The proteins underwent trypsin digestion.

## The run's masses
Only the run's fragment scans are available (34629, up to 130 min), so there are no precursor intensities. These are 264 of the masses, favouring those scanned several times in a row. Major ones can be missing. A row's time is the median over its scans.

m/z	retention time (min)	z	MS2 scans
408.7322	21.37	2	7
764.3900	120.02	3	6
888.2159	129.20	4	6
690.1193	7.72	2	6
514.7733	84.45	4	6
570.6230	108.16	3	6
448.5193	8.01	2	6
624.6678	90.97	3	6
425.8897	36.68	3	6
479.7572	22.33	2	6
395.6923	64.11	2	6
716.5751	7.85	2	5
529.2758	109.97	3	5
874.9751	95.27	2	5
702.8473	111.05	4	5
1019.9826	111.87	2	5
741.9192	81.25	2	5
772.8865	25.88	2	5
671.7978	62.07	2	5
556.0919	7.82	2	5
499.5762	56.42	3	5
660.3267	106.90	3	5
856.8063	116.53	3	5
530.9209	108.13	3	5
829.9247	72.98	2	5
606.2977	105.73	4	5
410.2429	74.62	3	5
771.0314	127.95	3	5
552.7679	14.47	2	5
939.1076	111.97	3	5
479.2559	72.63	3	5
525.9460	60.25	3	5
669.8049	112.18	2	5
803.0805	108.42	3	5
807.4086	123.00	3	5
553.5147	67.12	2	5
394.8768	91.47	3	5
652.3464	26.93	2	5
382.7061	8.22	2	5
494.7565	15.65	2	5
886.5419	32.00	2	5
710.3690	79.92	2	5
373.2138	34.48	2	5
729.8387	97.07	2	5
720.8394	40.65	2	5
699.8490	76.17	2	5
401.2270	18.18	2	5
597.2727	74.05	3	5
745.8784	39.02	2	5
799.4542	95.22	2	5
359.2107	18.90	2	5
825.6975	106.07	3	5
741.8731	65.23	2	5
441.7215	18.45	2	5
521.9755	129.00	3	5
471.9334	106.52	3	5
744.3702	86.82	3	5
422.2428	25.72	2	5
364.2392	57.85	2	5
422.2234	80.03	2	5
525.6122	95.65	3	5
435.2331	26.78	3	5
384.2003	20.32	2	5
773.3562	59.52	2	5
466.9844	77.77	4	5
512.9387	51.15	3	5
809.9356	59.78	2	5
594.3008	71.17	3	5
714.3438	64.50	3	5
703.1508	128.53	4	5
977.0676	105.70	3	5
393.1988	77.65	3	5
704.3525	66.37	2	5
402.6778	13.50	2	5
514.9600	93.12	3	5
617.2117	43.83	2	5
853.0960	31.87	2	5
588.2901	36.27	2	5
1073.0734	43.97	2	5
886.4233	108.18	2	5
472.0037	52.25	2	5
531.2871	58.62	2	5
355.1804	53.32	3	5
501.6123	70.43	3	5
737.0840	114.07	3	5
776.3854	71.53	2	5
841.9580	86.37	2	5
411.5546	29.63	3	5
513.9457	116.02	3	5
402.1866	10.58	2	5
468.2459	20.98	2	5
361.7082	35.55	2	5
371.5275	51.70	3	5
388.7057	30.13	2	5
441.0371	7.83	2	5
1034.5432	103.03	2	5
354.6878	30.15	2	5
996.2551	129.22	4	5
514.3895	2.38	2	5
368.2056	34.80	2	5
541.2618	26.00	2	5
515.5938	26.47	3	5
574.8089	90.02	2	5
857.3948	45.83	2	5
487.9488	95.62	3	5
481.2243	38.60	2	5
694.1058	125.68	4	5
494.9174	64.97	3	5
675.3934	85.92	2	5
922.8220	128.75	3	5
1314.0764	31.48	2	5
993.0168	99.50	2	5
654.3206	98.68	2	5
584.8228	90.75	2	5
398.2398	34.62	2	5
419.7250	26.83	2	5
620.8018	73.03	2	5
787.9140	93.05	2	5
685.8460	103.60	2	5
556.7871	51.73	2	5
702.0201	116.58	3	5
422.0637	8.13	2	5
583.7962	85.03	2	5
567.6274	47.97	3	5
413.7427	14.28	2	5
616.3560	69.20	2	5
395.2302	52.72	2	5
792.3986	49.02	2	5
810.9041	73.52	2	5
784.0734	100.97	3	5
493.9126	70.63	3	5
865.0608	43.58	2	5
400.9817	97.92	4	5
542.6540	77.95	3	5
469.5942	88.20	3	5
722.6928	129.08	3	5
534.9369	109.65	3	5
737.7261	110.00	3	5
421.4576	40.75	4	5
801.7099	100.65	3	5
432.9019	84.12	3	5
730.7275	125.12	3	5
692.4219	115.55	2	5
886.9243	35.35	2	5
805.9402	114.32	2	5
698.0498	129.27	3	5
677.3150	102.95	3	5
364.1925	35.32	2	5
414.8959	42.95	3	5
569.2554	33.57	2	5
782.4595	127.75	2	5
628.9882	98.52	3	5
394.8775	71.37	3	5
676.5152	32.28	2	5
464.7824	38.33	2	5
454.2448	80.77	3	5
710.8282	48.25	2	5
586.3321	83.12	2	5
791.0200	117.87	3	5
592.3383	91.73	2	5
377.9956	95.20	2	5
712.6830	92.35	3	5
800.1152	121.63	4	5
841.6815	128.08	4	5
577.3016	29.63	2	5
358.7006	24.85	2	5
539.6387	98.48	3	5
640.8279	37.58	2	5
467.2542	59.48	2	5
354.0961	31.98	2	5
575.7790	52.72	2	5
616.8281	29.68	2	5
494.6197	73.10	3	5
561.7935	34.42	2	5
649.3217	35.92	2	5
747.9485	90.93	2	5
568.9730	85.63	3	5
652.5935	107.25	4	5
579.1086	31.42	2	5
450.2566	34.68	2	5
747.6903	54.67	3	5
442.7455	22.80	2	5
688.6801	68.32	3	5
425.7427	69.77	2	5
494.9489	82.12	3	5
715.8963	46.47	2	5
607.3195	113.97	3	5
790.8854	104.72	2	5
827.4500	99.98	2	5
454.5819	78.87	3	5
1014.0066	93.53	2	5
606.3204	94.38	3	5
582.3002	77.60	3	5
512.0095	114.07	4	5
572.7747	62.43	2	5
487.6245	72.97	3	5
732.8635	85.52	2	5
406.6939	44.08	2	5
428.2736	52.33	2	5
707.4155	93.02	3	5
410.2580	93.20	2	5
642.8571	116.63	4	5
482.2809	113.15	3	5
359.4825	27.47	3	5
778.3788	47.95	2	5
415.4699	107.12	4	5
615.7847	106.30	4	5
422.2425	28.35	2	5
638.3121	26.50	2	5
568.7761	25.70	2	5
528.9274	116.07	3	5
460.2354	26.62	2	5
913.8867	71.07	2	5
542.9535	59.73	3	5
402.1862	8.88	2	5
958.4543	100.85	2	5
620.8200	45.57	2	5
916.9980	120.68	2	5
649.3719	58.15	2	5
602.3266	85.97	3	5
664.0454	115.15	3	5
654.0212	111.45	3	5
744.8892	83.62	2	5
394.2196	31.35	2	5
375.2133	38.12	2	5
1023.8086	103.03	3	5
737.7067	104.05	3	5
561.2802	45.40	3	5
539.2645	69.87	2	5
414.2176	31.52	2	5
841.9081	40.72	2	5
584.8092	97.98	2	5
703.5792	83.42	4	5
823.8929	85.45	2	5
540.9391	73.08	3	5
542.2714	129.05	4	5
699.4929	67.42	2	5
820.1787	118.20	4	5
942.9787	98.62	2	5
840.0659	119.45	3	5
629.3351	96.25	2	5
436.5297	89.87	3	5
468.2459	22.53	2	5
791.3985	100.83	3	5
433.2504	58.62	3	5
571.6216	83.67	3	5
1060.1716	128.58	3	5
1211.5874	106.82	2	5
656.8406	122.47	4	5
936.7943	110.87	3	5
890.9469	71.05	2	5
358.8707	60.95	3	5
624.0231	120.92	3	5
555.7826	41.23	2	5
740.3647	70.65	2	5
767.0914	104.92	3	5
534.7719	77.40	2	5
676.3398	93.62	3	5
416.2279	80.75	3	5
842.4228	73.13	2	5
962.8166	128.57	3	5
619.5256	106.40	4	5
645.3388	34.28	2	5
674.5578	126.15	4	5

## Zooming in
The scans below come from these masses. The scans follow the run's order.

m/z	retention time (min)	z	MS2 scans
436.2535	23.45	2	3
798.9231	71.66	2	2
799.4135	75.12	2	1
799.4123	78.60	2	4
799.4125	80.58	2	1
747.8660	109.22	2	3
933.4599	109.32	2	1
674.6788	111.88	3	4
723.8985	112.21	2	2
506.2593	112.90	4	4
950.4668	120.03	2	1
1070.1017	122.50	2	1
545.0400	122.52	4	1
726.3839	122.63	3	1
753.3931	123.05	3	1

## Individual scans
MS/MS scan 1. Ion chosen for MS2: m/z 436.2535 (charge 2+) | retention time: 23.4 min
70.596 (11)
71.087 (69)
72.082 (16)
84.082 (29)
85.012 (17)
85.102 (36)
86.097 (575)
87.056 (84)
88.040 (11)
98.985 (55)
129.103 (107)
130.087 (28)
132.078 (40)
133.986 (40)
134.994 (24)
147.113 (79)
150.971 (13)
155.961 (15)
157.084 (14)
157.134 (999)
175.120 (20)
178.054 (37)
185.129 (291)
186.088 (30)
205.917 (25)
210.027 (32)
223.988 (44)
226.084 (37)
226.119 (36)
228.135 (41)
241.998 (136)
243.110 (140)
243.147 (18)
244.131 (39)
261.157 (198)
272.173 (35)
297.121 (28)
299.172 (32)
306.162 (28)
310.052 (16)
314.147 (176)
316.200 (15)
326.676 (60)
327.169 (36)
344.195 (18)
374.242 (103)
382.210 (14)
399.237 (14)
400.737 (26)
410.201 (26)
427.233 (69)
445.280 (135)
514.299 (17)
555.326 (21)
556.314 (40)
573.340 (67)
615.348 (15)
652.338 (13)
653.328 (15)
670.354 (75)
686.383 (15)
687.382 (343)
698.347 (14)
Ions assigned: 147.113 = y1 +K; 261.157 = y2 +N; 374.242 = y3 +I; 445.280 = y4 +A; 573.340 = y5 +Q; 687.382 = y6 +N; 344.195 = y6^2; 400.737 = y7^2 +L; 185.129 = b2 +AL; 299.172 = b3 +N; 427.233 = b4 +Q; 129.103 = y1-18; 130.087 = y1-17; 243.147 = y2-18; 244.131 = y2-17; 556.314 = y5-17; 670.354 = y6-17; 157.134 = a2; 399.237 = a4; 228.135 = internal LN; 243.110 = internal NQ; 314.147 = internal NQA; 84.082 = immonium K-17; 86.097 = immonium L/I; 87.056 = immonium N
Match: ALNQAINK, probability 99%

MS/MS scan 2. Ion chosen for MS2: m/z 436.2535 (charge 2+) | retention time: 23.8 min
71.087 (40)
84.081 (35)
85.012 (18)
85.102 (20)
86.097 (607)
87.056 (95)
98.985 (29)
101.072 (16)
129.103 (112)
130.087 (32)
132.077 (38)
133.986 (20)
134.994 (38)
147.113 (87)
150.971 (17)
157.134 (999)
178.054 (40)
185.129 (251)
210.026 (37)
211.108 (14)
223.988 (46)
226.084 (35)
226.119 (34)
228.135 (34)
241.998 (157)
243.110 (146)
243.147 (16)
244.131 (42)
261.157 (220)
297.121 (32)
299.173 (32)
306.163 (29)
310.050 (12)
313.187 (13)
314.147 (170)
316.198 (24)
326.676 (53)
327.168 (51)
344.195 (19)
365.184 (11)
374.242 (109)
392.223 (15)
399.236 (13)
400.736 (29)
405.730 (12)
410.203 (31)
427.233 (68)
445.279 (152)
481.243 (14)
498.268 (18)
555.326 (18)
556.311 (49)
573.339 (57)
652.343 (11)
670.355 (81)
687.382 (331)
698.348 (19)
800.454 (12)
Same precursor as scan 1 and at about the same time. The peaks in common include that scan's y1, y2, y3, y4, y5, y6, y6^2 and y7^2.
Ions assigned: 147.113 = y1 +K; 261.157 = y2 +N; 374.242 = y3 +I; 445.279 = y4 +A; 573.339 = y5 +Q; 687.382 = y6 +N; 344.195 = y6^2; 400.736 = y7^2 +L; 185.129 = b2 +AL; 299.173 = b3 +N; 427.233 = b4 +Q; 498.268 = b5 +A; 129.103 = y1-18; 130.087 = y1-17; 243.147 = y2-18; 244.131 = y2-17; 556.311 = y5-17; 670.355 = y6-17; 392.223 = y7-17^2; 410.203 = b4-17; 481.243 = b5-17; 157.134 = a2; 399.236 = a4; 228.135 = internal LN; 243.110 = internal NQ; 313.187 = internal QAI; 314.147 = internal NQA; 84.081 = immonium K-17; 86.097 = immonium L/I; 87.056 = immonium N; 101.072 = immonium Q
Match: ALNQAINK, probability 99%

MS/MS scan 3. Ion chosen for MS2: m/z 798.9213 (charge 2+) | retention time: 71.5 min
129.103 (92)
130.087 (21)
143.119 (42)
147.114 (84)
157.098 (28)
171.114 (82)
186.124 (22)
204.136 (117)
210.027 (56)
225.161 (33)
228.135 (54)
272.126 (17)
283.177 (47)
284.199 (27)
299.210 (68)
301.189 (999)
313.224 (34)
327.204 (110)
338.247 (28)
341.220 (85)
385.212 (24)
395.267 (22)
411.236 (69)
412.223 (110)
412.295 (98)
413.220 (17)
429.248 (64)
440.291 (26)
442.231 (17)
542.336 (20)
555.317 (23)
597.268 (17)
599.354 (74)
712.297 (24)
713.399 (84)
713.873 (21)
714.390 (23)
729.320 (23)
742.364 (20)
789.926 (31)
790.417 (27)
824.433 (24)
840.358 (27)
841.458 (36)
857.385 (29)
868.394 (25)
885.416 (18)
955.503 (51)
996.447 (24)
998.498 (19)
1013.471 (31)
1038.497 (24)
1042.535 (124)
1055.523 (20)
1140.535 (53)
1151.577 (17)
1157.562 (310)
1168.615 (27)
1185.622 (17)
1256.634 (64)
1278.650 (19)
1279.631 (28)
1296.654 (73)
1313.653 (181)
Ions assigned: 147.114 = y1 +K; 204.136 = y2 +G; 301.189 = y3 +P; 429.248 = y4 +Q; 542.336 = y5 +L; 599.354 = y6 +G; 713.399 = y7 +N; 841.458 = y8 +Q; 955.503 = y9 +N; 1042.535 = y10 +S; 1157.562 = y11 +D; 1256.634 = y12 +V; 1313.653 = y13 +G; 713.873 = y14^2 +I; 171.114 = b2 +LG; 284.199 = b3 +I; 341.220 = b4 +G; 440.291 = b5 +V; 555.317 = b6 +D; 998.498 = b10; 1055.523 = b11 +G; 1296.654 = b13 +LQ; 129.103 = y1-18; 130.087 = y1-17; 186.124 = y2-18; 283.177 = y3-18; 411.236 = y4-18; 412.223 = y4-17; 824.433 = y8-17; 1140.535 = y11-17; 1038.497 = b11-17; 1151.577 = b12-17; 1278.650 = b13-18; 1279.631 = b13-17; 143.119 = a2; 313.224 = a4; 412.295 = a5; 789.926 = parent-18^2; 790.417 = parent-17^2; 157.098 = internal GV; 228.135 = internal GIG; 272.126 = internal GVD; 327.204 = internal GIGV; 385.212 = internal IGVD; 413.220 = internal QNGL
Match: LGIGVDSNQNGLQPGK, probability 99%

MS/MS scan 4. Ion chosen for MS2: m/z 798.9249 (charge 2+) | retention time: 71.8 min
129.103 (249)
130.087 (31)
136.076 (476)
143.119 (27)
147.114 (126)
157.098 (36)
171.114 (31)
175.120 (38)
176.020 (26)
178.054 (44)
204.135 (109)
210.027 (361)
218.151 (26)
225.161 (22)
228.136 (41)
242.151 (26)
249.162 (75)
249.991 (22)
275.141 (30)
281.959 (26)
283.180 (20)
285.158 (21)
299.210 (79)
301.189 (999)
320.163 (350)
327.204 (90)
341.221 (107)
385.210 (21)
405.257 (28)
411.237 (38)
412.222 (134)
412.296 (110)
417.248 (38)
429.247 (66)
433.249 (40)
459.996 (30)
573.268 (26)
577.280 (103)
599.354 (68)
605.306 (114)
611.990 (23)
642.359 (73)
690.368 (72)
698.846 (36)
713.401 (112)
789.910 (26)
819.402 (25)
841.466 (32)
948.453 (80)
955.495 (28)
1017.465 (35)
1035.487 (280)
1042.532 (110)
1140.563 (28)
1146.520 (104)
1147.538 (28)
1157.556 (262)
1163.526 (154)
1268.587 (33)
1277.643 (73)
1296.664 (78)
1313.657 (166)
Same precursor as scan 3 and at about the same time. The peaks in common include scan 3's y4, y6, y7, y8, y9, y10, y11 and y13.
Ions assigned: 147.114 = y1 +K; 204.135 = y2 +G; 301.189 = y3 +P; 429.247 = y4 +Q; 599.354 = y6 +GL; 713.401 = y7 +N; 841.466 = y8 +Q; 955.495 = y9 +N; 1042.532 = y10 +S; 1157.556 = y11 +D; 1313.657 = y13 +GV; 171.114 = b2 +LG; 341.221 = b4 +IG; 1296.664 = b13; 129.103 = y1-18; 130.087 = y1-17; 283.180 = y3-18; 411.237 = y4-18; 412.222 = y4-17; 143.119 = a2; 157.098 = internal GV; 228.136 = internal GIG; 242.151 = internal LQ; 285.158 = internal NGL; 327.204 = internal GIGV; 385.210 = internal IGVD
Match: LGIGVDSNQNGLQPGK, probability 90%

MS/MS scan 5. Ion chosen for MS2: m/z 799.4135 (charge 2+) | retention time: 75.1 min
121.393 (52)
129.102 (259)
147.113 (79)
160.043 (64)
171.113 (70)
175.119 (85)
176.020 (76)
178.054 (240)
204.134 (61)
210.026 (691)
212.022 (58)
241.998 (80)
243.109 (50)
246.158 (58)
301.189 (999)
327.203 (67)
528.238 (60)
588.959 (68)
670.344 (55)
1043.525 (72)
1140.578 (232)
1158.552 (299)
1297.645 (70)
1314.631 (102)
Relative to scan 4, the neutral mass is about 0.98 Da heavier. The peaks in common include scan 4's b2, y1, y2 and y3. Shifted by that mass: that scan's b13 to 1297.645, y10 to 1043.525, y11 to 1158.552, y13 to 1314.631.
Ions assigned: 147.113 = y1 +K; 204.134 = y2 +G; 301.189 = y3 +P; 1043.525 = y10; 1158.552 = y11 +D; 1314.631 = y13 +GV; 171.113 = b2 +LG; 1297.645 = b13; 129.102 = y1-18; 243.109 = internal NQ; 327.203 = internal GIGV
Match: LGIGVDSNQN(+0.98)GLQPGK, probability 70%; alternatively LGIGVDSN(+0.98)QNGLQPGK, probability 15%
These differ only in where the modification sits.

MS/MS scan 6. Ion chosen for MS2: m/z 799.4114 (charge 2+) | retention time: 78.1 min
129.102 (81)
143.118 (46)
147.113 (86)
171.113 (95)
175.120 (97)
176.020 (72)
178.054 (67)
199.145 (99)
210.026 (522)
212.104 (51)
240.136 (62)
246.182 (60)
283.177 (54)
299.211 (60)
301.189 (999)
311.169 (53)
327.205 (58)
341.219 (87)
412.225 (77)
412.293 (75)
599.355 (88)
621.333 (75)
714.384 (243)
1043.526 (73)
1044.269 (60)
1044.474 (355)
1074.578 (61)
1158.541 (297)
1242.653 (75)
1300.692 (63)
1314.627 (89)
Compared with scan 4, this peptide measures about 0.97 Da heavier. Shared peaks include scan 4's b2, b4, y1, y3 and y6. Shifted by that mass: that scan's y7 to 714.384, y10 to 1043.526, y11 to 1158.541, y13 to 1314.627.
Ions assigned: 147.113 = y1 +K; 301.189 = y3 +PG; 599.355 = y6 +GLQ; 714.384 = y7 +N(+0.98); 1043.526 = y10 +SNQ; 1158.541 = y11 +D; 1314.627 = y13 +GV; 171.113 = b2 +LG; 341.219 = b4 +IG; 129.102 = y1-18; 283.177 = y3-18; 412.225 = y4-17; 143.118 = a2; 327.205 = internal GIGV
Match: LGIGVDSNQN(+0.98)GLQPGK, probability 98%

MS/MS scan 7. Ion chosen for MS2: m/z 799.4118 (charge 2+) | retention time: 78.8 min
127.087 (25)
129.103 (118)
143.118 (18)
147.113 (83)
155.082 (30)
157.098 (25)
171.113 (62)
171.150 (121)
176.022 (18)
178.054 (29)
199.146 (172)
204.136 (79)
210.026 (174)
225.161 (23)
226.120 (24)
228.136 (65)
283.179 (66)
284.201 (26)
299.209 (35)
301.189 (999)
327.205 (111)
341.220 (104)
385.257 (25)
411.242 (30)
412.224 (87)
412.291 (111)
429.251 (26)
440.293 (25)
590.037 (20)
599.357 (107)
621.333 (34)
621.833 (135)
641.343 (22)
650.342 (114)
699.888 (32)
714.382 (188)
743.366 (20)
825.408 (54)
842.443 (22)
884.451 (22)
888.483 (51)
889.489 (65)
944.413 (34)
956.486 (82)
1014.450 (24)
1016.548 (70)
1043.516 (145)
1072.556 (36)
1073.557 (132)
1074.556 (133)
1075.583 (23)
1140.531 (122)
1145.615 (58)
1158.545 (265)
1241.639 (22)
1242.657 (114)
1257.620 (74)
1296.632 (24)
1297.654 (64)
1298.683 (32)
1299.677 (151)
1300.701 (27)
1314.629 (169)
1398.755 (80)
Same precursor as scan 6. The peaks in common include that scan's b4, y1, y3, y6, y7, y10, y11 and y13.
Ions assigned: 147.113 = y1 +K; 204.136 = y2 +G; 301.189 = y3 +P; 429.251 = y4 +Q; 599.357 = y6 +GL; 714.382 = y7 +N(+0.98); 842.443 = y8 +Q; 956.486 = y9 +N; 1043.516 = y10 +S; 1158.545 = y11 +D; 1257.620 = y12 +V; 1314.629 = y13 +G; 171.113 = b2 +LG; 284.201 = b3 +I; 341.220 = b4 +G; 440.293 = b5 +V; 884.451 = b9; 1297.654 = b13; 129.103 = y1-18; 283.179 = y3-18; 412.224 = y4-17; 825.408 = y8-17; 1140.531 = y11-18; 1296.632 = y13-18; 143.118 = a2; 127.087 = internal PG-28; 155.082 = internal PG; 157.098 = internal GV; 226.120 = internal QP; 228.136 = internal GIG; 327.205 = internal GIGV
Match: LGIGVDSNQN(+0.98)GLQPGK, probability 99%

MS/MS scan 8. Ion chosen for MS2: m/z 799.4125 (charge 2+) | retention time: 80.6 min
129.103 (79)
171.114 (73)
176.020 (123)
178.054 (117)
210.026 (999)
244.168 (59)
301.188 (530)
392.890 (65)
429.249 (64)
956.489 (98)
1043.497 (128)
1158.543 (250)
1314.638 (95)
Same precursor as scan 7, but 2 min later. The peaks in common include scan 7's b2, y3, y4, y9, y11 and y13.
Ions assigned: 301.188 = y3 +PGK; 429.249 = y4 +Q; 956.489 = y9; 1158.543 = y11 +DS; 1314.638 = y13 +GV; 171.114 = b2 +LG; 129.103 = y1-18
Match: LGIGVDSNQN(+0.98)GLQPGK, probability 70%; alternatively LGIGVDSN(+0.98)QNGLQPGK, probability 15%
These differ only in where the modification sits.

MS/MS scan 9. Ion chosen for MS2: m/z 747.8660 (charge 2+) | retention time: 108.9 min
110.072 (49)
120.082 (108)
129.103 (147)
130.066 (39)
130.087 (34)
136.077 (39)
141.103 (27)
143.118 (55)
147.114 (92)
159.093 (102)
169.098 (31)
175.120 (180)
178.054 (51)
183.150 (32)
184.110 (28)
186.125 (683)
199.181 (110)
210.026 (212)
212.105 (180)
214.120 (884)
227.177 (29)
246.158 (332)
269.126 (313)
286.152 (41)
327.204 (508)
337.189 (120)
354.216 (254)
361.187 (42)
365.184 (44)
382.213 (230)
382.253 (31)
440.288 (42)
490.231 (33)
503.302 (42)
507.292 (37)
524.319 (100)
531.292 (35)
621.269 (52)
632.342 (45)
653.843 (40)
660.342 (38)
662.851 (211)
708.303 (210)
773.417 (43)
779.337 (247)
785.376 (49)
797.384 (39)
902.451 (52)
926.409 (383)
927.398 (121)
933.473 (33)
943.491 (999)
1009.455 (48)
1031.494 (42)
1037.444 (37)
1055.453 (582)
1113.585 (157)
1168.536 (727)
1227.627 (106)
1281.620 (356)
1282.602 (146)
Ions assigned: 175.120 = y1 +R; 246.158 = y2 +A; 361.187 = y3 +D; 490.231 = y4 +E; 621.269 = y5 +M; 708.303 = y6 +S; 779.337 = y7 +A; 926.409 = y8 +F; 1055.453 = y9 +E; 1168.536 = y10 +I; 1281.620 = y11 +I; 214.120 = b2 +NV; 327.204 = b3 +I; 440.288 = b4 +I; 1037.444 = y9-18; 186.125 = a2; 199.181 = internal II-28; 227.177 = internal II; 120.082 = immonium F
Match: NVIIEFASMEDAR, probability 99%
Probable second peptide in the scan: GLPNGLPVDEWGIK, charge 2, m/z 747.90; its peaks: 147.114 = y1; 382.213 = b4; 503.302 = y4; 632.342 = y5; 943.491 = y8

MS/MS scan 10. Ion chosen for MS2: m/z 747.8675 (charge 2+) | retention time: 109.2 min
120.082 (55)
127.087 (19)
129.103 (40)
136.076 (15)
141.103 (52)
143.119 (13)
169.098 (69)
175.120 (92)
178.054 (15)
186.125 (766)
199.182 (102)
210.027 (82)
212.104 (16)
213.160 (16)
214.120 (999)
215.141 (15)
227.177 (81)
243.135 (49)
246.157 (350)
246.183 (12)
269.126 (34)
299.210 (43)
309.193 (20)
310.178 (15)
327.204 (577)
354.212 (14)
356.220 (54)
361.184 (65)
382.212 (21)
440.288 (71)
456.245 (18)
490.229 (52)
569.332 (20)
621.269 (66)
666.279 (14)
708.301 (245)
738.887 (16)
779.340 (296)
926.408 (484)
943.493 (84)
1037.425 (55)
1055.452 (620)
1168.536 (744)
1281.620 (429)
Same precursor as scan 9 and at about the same time. The peaks in common include that scan's y4, y5, y6, y7, y8, y9, y10 and y11.
Ions assigned: 175.120 = y1 +R; 246.157 = y2 +A; 361.184 = y3 +D; 490.229 = y4 +E; 621.269 = y5 +M; 708.301 = y6 +S; 779.340 = y7 +A; 926.408 = y8 +F; 1055.452 = y9 +E; 1168.536 = y10 +I; 1281.620 = y11 +I; 214.120 = b2 +NV; 327.204 = b3 +I; 440.288 = b4 +I; 569.332 = b5 +E; 309.193 = b3-18; 310.178 = b3-17; 186.125 = a2; 299.210 = a3; 199.182 = internal II-28; 213.160 = internal VI; 215.141 = internal IE-28; 227.177 = internal II; 243.135 = internal IE; 356.220 = internal IIE; 120.082 = immonium F
Match: NVIIEFASMEDAR, probability 99%

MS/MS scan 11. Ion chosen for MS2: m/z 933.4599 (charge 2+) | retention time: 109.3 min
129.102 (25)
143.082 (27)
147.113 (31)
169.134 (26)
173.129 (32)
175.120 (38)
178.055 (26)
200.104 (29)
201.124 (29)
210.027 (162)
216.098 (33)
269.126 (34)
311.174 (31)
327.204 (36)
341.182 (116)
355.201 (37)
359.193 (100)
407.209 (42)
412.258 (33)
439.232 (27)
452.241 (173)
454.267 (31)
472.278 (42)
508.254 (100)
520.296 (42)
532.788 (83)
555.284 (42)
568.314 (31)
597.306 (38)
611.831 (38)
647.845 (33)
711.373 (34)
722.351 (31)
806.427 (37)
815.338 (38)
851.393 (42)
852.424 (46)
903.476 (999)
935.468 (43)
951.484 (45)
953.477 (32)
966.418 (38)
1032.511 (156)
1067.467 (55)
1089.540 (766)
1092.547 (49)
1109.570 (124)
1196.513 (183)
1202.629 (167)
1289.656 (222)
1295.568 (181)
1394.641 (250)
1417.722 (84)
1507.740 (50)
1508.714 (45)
Ions assigned: 175.120 = y1 +R; 508.254 = y4 +GFE; 722.351 = y6 +VD; 851.393 = y7 +E; 966.418 = y8 +D; 1067.467 = y9 +T; 1196.513 = y10 +E; 1295.568 = y11 +V; 1394.641 = y12 +V; 1507.740 = y13 +I; 359.193 = b4; 472.278 = b5 +I; 341.182 = b4-18; 454.267 = b5-18
Match: GTSLIVVETDEVDGFER, probability 99%

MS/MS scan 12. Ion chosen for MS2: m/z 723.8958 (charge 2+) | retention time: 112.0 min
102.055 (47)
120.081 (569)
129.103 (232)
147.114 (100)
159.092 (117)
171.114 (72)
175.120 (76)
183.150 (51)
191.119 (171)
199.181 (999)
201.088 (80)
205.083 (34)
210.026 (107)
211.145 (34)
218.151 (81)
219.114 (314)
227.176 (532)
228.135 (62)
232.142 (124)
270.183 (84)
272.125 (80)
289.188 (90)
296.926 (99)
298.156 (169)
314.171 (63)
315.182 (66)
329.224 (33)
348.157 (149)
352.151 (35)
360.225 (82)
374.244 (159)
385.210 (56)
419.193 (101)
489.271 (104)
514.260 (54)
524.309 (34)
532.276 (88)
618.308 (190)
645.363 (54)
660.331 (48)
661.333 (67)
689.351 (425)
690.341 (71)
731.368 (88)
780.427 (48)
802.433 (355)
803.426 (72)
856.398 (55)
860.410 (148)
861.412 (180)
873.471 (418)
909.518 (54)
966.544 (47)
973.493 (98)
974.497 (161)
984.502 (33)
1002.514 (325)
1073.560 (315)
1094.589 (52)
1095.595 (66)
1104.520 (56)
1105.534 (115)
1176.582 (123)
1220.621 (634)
Ions assigned: 147.114 = y1 +K; 218.151 = y2 +A; 289.188 = y3 +A; 360.225 = y4 +A; 489.271 = y5 +E; 618.308 = y6 +E; 689.351 = y7 +A; 802.433 = y8 +L; 873.471 = y9 +A; 1002.514 = y10 +E; 1073.560 = y11 +A; 1220.621 = y12 +F; 227.176 = b2 +LI; 374.244 = b3 +F; 645.363 = b6 +AEA; 129.103 = y1-18; 984.502 = y10-18; 199.181 = a2; 191.119 = internal FA-28; 201.088 = internal AE; 219.114 = internal FA; 272.125 = internal AEA; 314.171 = internal EAL; 348.157 = internal FAE; 385.210 = internal AEAL; 419.193 = internal FAEA; 102.055 = immonium E; 120.081 = immonium F
Match: LIFAEALAEEAAAK, probability 99%
Probable second peptide in the scan: IGVAMIEALEADGR, charge 2, m/z 722.88; its peaks: 171.114 = b2; 175.120 = y1; 232.142 = y2; 270.183 = b3; 660.331 = y6; 731.368 = y7; 860.410 = y8; 973.493 = y9

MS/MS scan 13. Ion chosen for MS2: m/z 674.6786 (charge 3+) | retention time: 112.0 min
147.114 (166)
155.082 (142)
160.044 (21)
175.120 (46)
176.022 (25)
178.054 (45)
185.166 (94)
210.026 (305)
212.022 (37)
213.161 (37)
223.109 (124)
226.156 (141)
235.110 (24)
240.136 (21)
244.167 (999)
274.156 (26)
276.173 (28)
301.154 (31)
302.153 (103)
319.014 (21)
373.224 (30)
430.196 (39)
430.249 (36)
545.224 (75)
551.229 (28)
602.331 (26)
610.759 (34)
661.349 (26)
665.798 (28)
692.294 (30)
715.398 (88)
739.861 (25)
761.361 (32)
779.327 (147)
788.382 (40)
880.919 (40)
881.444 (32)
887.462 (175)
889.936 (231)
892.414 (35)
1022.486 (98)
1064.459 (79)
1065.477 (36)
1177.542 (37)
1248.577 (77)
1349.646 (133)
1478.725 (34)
Ions assigned: 147.114 = y1 +K; 244.167 = y2 +P; 788.382 = y7; 1022.486 = y9 +SF; 155.082 = b2 +GP; 302.153 = b3 +F; 430.249 = b4 +K; 602.331 = b6 +TA; 887.462 = b9 +LGD; 1478.725 = b14; 739.861 = b14^2; 889.936 = b17^2 +KGD; 226.156 = y2-18; 274.156 = a3; 235.110 = internal SF; 276.173 = internal FK; 301.154 = internal KGD; 373.224 = internal PFK; 430.196 = internal DEKG
Match: GPFKTALGDISFDEKGDPK, probability 99%

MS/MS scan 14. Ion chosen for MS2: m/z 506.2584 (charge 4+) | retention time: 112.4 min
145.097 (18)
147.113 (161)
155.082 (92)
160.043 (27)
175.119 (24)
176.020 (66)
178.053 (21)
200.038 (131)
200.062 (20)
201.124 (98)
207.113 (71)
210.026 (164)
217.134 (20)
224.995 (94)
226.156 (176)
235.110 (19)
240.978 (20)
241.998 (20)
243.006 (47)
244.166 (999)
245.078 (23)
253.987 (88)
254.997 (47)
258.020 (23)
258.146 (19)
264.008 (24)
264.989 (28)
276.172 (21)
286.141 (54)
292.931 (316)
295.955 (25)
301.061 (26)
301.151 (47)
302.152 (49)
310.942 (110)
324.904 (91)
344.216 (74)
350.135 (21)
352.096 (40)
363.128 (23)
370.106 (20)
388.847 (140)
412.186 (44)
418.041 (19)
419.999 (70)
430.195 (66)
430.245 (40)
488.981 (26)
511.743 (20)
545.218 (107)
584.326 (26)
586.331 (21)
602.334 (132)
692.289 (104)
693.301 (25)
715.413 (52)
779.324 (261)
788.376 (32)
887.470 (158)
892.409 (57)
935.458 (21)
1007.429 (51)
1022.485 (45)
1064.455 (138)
The same neutral mass as scan 13, at another charge and at about the same time. The peaks in common include scan 13's b3, b4, b6, b9, y1, y2, y7 and y9.
Ions assigned: 147.113 = y1 +K; 244.166 = y2 +P; 788.376 = y7; 935.458 = y8 +F; 1022.485 = y9 +S; 511.743 = y9^2; 155.082 = b2 +GP; 302.152 = b3 +F; 430.245 = b4 +K; 602.334 = b6 +TA; 715.413 = b7 +L; 887.470 = b9 +GD; 226.156 = y2-18; 207.113 = b4-17^2; 584.326 = b6-18; 286.141 = internal LGD; 301.151 = internal KGD; 350.135 = internal SFD; 430.195 = internal DEKG
Match: GPFKTALGDISFDEKGDPK, probability 99%

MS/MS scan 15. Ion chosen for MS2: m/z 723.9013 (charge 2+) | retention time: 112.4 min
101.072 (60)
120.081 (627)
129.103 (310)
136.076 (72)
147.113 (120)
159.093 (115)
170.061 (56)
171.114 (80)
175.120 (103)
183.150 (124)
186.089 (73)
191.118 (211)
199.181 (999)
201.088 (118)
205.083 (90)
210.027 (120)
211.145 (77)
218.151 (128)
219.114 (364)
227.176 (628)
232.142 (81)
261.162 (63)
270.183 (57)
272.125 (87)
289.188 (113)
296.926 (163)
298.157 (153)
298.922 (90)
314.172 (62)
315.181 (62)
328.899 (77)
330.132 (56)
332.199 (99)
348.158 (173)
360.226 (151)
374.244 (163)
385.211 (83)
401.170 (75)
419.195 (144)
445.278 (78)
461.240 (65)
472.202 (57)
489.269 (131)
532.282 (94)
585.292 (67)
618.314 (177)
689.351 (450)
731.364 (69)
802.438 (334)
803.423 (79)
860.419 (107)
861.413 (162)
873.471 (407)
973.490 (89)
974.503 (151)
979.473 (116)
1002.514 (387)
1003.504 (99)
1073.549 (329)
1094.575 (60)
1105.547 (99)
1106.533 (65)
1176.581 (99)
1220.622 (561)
Same precursor as scan 12 and at about the same time. The peaks in common include scan 12's y5, y6, y7, y8, y9, y10, y11 and y12.
Ions assigned: 147.113 = y1 +K; 218.151 = y2 +A; 289.188 = y3 +A; 360.226 = y4 +A; 489.269 = y5 +E; 618.314 = y6 +E; 689.351 = y7 +A; 802.438 = y8 +L; 873.471 = y9 +A; 1002.514 = y10 +E; 1073.549 = y11 +A; 1220.622 = y12 +F; 227.176 = b2 +LI; 374.244 = b3 +F; 445.278 = b4 +A; 129.103 = y1-18; 199.181 = a2; 191.118 = internal FA-28; 201.088 = internal AE; 219.114 = internal FA; 261.162 = internal IF; 272.125 = internal AEA; 314.172 = internal EAL; 330.132 = internal AEE; 332.199 = internal IFA; 348.158 = internal FAE; 385.211 = internal AEAL; 401.170 = internal AEEA; 419.195 = internal FAEA; 461.240 = internal IFAE; 120.081 = immonium F
Match: LIFAEALAEEAAAK, probability 90%

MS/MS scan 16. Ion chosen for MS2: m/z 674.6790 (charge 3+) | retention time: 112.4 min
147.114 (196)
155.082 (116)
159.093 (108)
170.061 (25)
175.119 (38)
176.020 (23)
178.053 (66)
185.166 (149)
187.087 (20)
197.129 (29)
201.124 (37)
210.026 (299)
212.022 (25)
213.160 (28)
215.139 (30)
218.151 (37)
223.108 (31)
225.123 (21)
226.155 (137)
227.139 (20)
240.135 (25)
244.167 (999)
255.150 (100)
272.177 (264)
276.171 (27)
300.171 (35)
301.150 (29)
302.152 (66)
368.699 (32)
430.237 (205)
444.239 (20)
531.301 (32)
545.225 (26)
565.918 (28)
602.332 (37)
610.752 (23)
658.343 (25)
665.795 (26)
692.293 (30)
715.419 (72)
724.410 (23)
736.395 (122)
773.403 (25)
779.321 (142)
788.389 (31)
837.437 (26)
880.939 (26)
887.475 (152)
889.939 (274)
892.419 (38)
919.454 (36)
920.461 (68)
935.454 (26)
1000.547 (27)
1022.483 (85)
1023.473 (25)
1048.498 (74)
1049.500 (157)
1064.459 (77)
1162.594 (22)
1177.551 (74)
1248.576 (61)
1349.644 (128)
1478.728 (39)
Same precursor as scan 13 and at about the same time. Shared peaks include scan 13's b6, b9, b14, b17^2, y1, y2, y7 and y9.
Ions assigned: 147.114 = y1 +K; 244.167 = y2 +P; 788.389 = y7; 935.454 = y8 +F; 1022.483 = y9 +S; 155.082 = b2 +GP; 302.152 = b3 +F; 531.301 = b5 +KT; 602.332 = b6 +A; 715.419 = b7 +L; 887.475 = b9 +GD; 444.239 = b9^2; 1000.547 = b10 +I; 1478.728 = b14; 889.939 = b17^2 +KGD; 226.155 = y2-18; 227.139 = y2-17; 880.939 = b17-18^2; 201.124 = internal IS; 276.171 = internal FK; 301.150 = internal KGD
Match: GPFKTALGDISFDEKGDPK, probability 99%

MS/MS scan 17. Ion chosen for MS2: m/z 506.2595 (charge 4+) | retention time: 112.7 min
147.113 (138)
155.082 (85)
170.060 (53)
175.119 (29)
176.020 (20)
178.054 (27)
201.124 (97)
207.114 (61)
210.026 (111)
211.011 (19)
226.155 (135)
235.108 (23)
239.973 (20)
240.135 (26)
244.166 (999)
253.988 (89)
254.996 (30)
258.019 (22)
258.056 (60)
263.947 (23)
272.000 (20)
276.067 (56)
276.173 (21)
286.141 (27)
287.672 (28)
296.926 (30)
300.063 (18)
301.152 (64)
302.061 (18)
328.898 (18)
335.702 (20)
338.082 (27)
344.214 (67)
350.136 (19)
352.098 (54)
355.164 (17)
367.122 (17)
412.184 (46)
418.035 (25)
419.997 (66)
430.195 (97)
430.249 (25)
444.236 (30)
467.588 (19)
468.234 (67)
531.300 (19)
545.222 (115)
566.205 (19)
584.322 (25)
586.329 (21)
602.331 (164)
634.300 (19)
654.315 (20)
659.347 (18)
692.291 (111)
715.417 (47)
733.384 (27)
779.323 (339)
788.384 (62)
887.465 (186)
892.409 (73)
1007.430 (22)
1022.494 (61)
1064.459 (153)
The same precursor as scan 14 and at about the same time. Shared peaks include scan 14's b4, b6, b7, b9, y1, y2, y7 and y9.
Ions assigned: 147.113 = y1 +K; 244.166 = y2 +P; 788.384 = y7; 468.234 = y8^2 +F; 1022.494 = y9 +S; 654.315 = y12^2 +GDI; 155.082 = b2 +GP; 430.249 = b4 +FK; 531.300 = b5 +T; 602.331 = b6 +A; 715.417 = b7 +L; 887.465 = b9 +GD; 444.236 = b9^2; 226.155 = y2-18; 207.114 = b4-17^2; 584.322 = b6-18; 201.124 = internal IS; 235.108 = internal SF; 276.173 = internal FK; 286.141 = internal LGD; 301.152 = internal KGD; 350.136 = internal SFD; 430.195 = internal DEKG
Match: GPFKTALGDISFDEKGDPK, probability 99%

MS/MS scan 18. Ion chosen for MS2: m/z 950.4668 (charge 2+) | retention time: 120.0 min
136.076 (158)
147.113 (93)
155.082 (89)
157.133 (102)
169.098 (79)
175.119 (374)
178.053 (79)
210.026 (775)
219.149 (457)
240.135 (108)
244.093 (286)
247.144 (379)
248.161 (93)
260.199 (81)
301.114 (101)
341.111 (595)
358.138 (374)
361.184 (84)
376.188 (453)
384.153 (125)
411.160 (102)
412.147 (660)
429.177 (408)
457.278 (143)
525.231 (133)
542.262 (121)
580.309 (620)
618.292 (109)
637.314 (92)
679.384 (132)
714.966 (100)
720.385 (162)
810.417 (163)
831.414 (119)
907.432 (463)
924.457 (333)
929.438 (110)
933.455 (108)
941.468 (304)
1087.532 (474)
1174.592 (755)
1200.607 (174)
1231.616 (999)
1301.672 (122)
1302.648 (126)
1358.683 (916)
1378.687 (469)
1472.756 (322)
Ions assigned: 147.113 = y1 +K; 248.161 = y2 +T; 580.309 = y5 +GFQ; 679.384 = y6 +V; 810.417 = y7 +M; 924.457 = y8 +N; 1087.532 = y9 +Y; 1200.607 = y10 +L; 1301.672 = y11 +T; 1358.683 = y12 +G; 244.093 = b2 +QD; 358.138 = b3 +N; 429.177 = b4 +A; 542.262 = b5 +L; 907.432 = y8-17; 341.111 = b3-17; 411.160 = b4-18; 412.147 = b4-17; 525.231 = b5-17; 941.468 = parent-18^2; 301.114 = internal DNA; 136.076 = immonium Y
Match: QDNALGTLYNMVGFQTK, probability 99%
Probable second peptide in the scan: FVEFFGPGLSNMTLADR, charge 2, m/z 950.97; its peaks: 175.119 = y1; 247.144 = b2; 361.184 = y3; 376.188 = b3; 1174.592 = y11; 1231.616 = y12; 1378.687 = y13

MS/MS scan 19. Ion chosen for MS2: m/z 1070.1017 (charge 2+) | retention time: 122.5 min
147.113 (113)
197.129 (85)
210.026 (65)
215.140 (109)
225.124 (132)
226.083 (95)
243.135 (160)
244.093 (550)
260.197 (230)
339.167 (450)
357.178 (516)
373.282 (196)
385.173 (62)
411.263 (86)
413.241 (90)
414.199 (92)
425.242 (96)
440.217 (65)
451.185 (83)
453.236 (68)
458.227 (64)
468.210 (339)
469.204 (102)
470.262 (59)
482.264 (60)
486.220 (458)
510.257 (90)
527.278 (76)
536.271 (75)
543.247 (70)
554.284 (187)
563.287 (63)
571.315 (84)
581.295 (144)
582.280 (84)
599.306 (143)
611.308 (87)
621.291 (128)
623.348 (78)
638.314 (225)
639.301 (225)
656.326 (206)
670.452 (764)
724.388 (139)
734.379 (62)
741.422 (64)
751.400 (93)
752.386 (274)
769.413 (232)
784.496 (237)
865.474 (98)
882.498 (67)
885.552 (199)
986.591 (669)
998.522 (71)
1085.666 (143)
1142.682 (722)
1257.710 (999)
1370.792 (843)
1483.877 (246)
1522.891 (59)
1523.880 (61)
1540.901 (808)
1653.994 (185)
Ions assigned: 147.113 = y1 +K; 260.197 = y2 +L; 373.282 = y3 +I; 670.452 = y6 +PSL; 784.496 = y7 +N; 986.591 = y9 +TT; 1085.666 = y10 +V; 1142.682 = y11 +G; 1257.710 = y12 +D; 1370.792 = y13 +L; 1483.877 = y14 +L; 1540.901 = y15 +G; 1653.994 = y16 +L; 243.135 = b2 +EL; 357.178 = b3 +N; 486.220 = b4 +E; 599.306 = b5 +L; 656.326 = b6 +G; 769.413 = b7 +L; 882.498 = b8 +L; 1522.891 = y15-18; 1523.880 = y15-17; 225.124 = b2-18; 339.167 = b3-18; 468.210 = b4-18; 581.295 = b5-18; 582.280 = b5-17; 638.314 = b6-18; 639.301 = b6-17; 751.400 = b7-18; 752.386 = b7-17; 865.474 = b8-17; 215.140 = a2; 458.227 = a4; 741.422 = a7; 226.083 = internal NE-18; 244.093 = internal NE; 411.263 = internal PSLI; 413.241 = internal ELGL; 414.199 = internal NELG; 470.262 = internal LNEL
Match: ELNELGLLDGVTTNPSLILK, probability 99%

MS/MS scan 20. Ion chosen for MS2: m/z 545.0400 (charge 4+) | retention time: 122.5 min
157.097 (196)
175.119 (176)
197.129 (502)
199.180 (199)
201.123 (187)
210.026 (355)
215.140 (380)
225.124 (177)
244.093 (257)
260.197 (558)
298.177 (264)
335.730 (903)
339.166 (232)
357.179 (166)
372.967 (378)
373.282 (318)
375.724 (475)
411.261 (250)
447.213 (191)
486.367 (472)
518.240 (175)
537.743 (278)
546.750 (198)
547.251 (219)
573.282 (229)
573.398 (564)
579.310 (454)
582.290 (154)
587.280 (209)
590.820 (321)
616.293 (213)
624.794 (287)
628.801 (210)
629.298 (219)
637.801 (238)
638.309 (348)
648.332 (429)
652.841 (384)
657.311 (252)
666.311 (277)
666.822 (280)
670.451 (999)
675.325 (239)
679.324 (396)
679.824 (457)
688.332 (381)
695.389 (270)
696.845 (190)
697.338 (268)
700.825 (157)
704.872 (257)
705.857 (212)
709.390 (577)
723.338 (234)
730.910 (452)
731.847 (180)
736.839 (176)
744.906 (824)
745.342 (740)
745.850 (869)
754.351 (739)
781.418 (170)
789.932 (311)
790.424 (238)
Ions assigned: 260.197 = y2 +LK; 373.282 = y3 +I; 486.367 = y4 +L; 573.398 = y5 +S; 670.451 = y6 +P; 335.730 = y6^2; 648.332 = y12^2; 704.872 = y13^2 +L; 789.932 = y15^2 +GL; 357.179 = b3 +ELN; 781.418 = y15-17^2; 225.124 = b2-18; 339.166 = b3-18; 215.140 = a2; 298.177 = internal PSL; 411.261 = internal PSLI
Match: ELNELGLLDGVTTNPSLILK and a calcium ion in place of two protons (+37.947 Da), position not fixed by the fragments, probability 40%

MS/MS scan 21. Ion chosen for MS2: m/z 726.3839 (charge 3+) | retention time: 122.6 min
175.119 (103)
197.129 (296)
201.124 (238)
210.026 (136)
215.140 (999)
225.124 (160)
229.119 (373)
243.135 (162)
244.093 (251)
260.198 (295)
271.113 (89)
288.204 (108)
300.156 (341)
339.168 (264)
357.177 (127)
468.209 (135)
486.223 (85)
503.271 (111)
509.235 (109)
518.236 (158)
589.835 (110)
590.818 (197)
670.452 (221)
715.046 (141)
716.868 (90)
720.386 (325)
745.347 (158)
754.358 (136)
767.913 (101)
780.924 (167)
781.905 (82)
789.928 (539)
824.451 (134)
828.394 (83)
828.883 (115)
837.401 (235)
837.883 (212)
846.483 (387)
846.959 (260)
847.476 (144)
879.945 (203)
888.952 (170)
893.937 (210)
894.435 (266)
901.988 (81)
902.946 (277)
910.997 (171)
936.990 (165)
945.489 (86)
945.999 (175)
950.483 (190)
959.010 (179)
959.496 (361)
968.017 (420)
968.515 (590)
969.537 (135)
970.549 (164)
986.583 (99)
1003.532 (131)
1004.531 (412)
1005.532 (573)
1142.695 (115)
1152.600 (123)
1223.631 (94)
Ions assigned: 260.198 = y2 +LK; 670.452 = y6; 986.583 = y9 +TTN; 1142.695 = y11 +GV; 789.928 = y15^2; 846.483 = y16^2 +L; 910.997 = y17^2 +E; 968.017 = y18^2 +N; 243.135 = b2 +EL; 357.177 = b3 +N; 486.223 = b4 +E; 780.924 = y15-18^2; 901.988 = y17-18^2; 959.010 = y18-18^2; 959.496 = y18-17^2; 225.124 = b2-18; 339.168 = b3-18; 468.209 = b4-18; 215.140 = a2; 720.386 = parent-18^3; 300.156 = internal ELG; 968.515 = y18^2+i
Match: ELNELGLLDGVTTNPSLILK, carrying a calcium ion in place of two protons (+37.947 Da) at an undetermined site, probability 40%

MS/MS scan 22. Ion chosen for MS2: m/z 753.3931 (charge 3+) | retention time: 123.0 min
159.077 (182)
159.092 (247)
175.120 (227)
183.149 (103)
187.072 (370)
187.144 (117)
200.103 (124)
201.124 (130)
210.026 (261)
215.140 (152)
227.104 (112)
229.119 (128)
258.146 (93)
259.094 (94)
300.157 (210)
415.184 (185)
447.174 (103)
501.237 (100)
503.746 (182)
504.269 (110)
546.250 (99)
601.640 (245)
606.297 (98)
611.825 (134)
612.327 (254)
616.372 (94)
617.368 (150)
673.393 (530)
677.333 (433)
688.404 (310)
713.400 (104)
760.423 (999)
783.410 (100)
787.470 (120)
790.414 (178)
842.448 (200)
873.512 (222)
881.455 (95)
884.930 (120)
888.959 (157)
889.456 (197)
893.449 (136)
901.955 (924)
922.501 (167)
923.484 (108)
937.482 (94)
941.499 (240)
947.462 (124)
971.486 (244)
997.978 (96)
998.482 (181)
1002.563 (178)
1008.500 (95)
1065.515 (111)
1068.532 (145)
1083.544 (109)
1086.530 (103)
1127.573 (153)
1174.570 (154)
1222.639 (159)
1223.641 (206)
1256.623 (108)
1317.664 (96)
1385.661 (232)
Ions assigned: 616.372 = y6; 673.393 = y7 +G; 760.423 = y8 +S; 873.512 = y9 +I; 1002.563 = y10 +E; 1317.664 = y12 +WE; 922.501 = y17^2; 187.072 = b2 +DA; 300.157 = b3 +L; 415.184 = b4 +D; 941.499 = b9; 1127.573 = b10 +W; 1256.623 = b11 +E; 1385.661 = b12 +E; 971.486 = y18-17^2; 923.484 = b9-18; 159.077 = a2; 258.146 = internal ISG; 713.400 = internal PTKTVW; 159.092 = immonium W
Match: DALDPTKTVWEEISGGAEVIK, probability 99%

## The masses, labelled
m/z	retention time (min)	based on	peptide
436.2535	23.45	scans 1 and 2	ALNQAINK
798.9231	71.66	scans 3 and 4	LGIGVDSNQNGLQPGK
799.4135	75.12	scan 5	LGIGVDSNQN(+0.98)GLQPGK (site uncertain)
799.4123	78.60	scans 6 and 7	LGIGVDSNQN(+0.98)GLQPGK
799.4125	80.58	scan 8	LGIGVDSNQN(+0.98)GLQPGK (site uncertain)
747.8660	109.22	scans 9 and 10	NVIIEFASMEDAR
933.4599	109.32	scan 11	GTSLIVVETDEVDGFER
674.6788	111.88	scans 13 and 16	GPFKTALGDISFDEKGDPK
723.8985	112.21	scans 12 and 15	LIFAEALAEEAAAK
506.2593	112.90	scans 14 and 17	GPFKTALGDISFDEKGDPK
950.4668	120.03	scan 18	QDNALGTLYNMVGFQTK
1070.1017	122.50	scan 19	ELNELGLLDGVTTNPSLILK
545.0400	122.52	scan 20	ELNELGLLDGVTTNPSLILK and a calcium ion in place of two protons (+37.947 Da), position not fixed by the fragments (only a guess)
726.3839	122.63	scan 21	ELNELGLLDGVTTNPSLILK with a calcium ion in place of two protons (+37.947 Da) (unlocalised) (only a guess)
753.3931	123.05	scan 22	DALDPTKTVWEEISGGAEVIK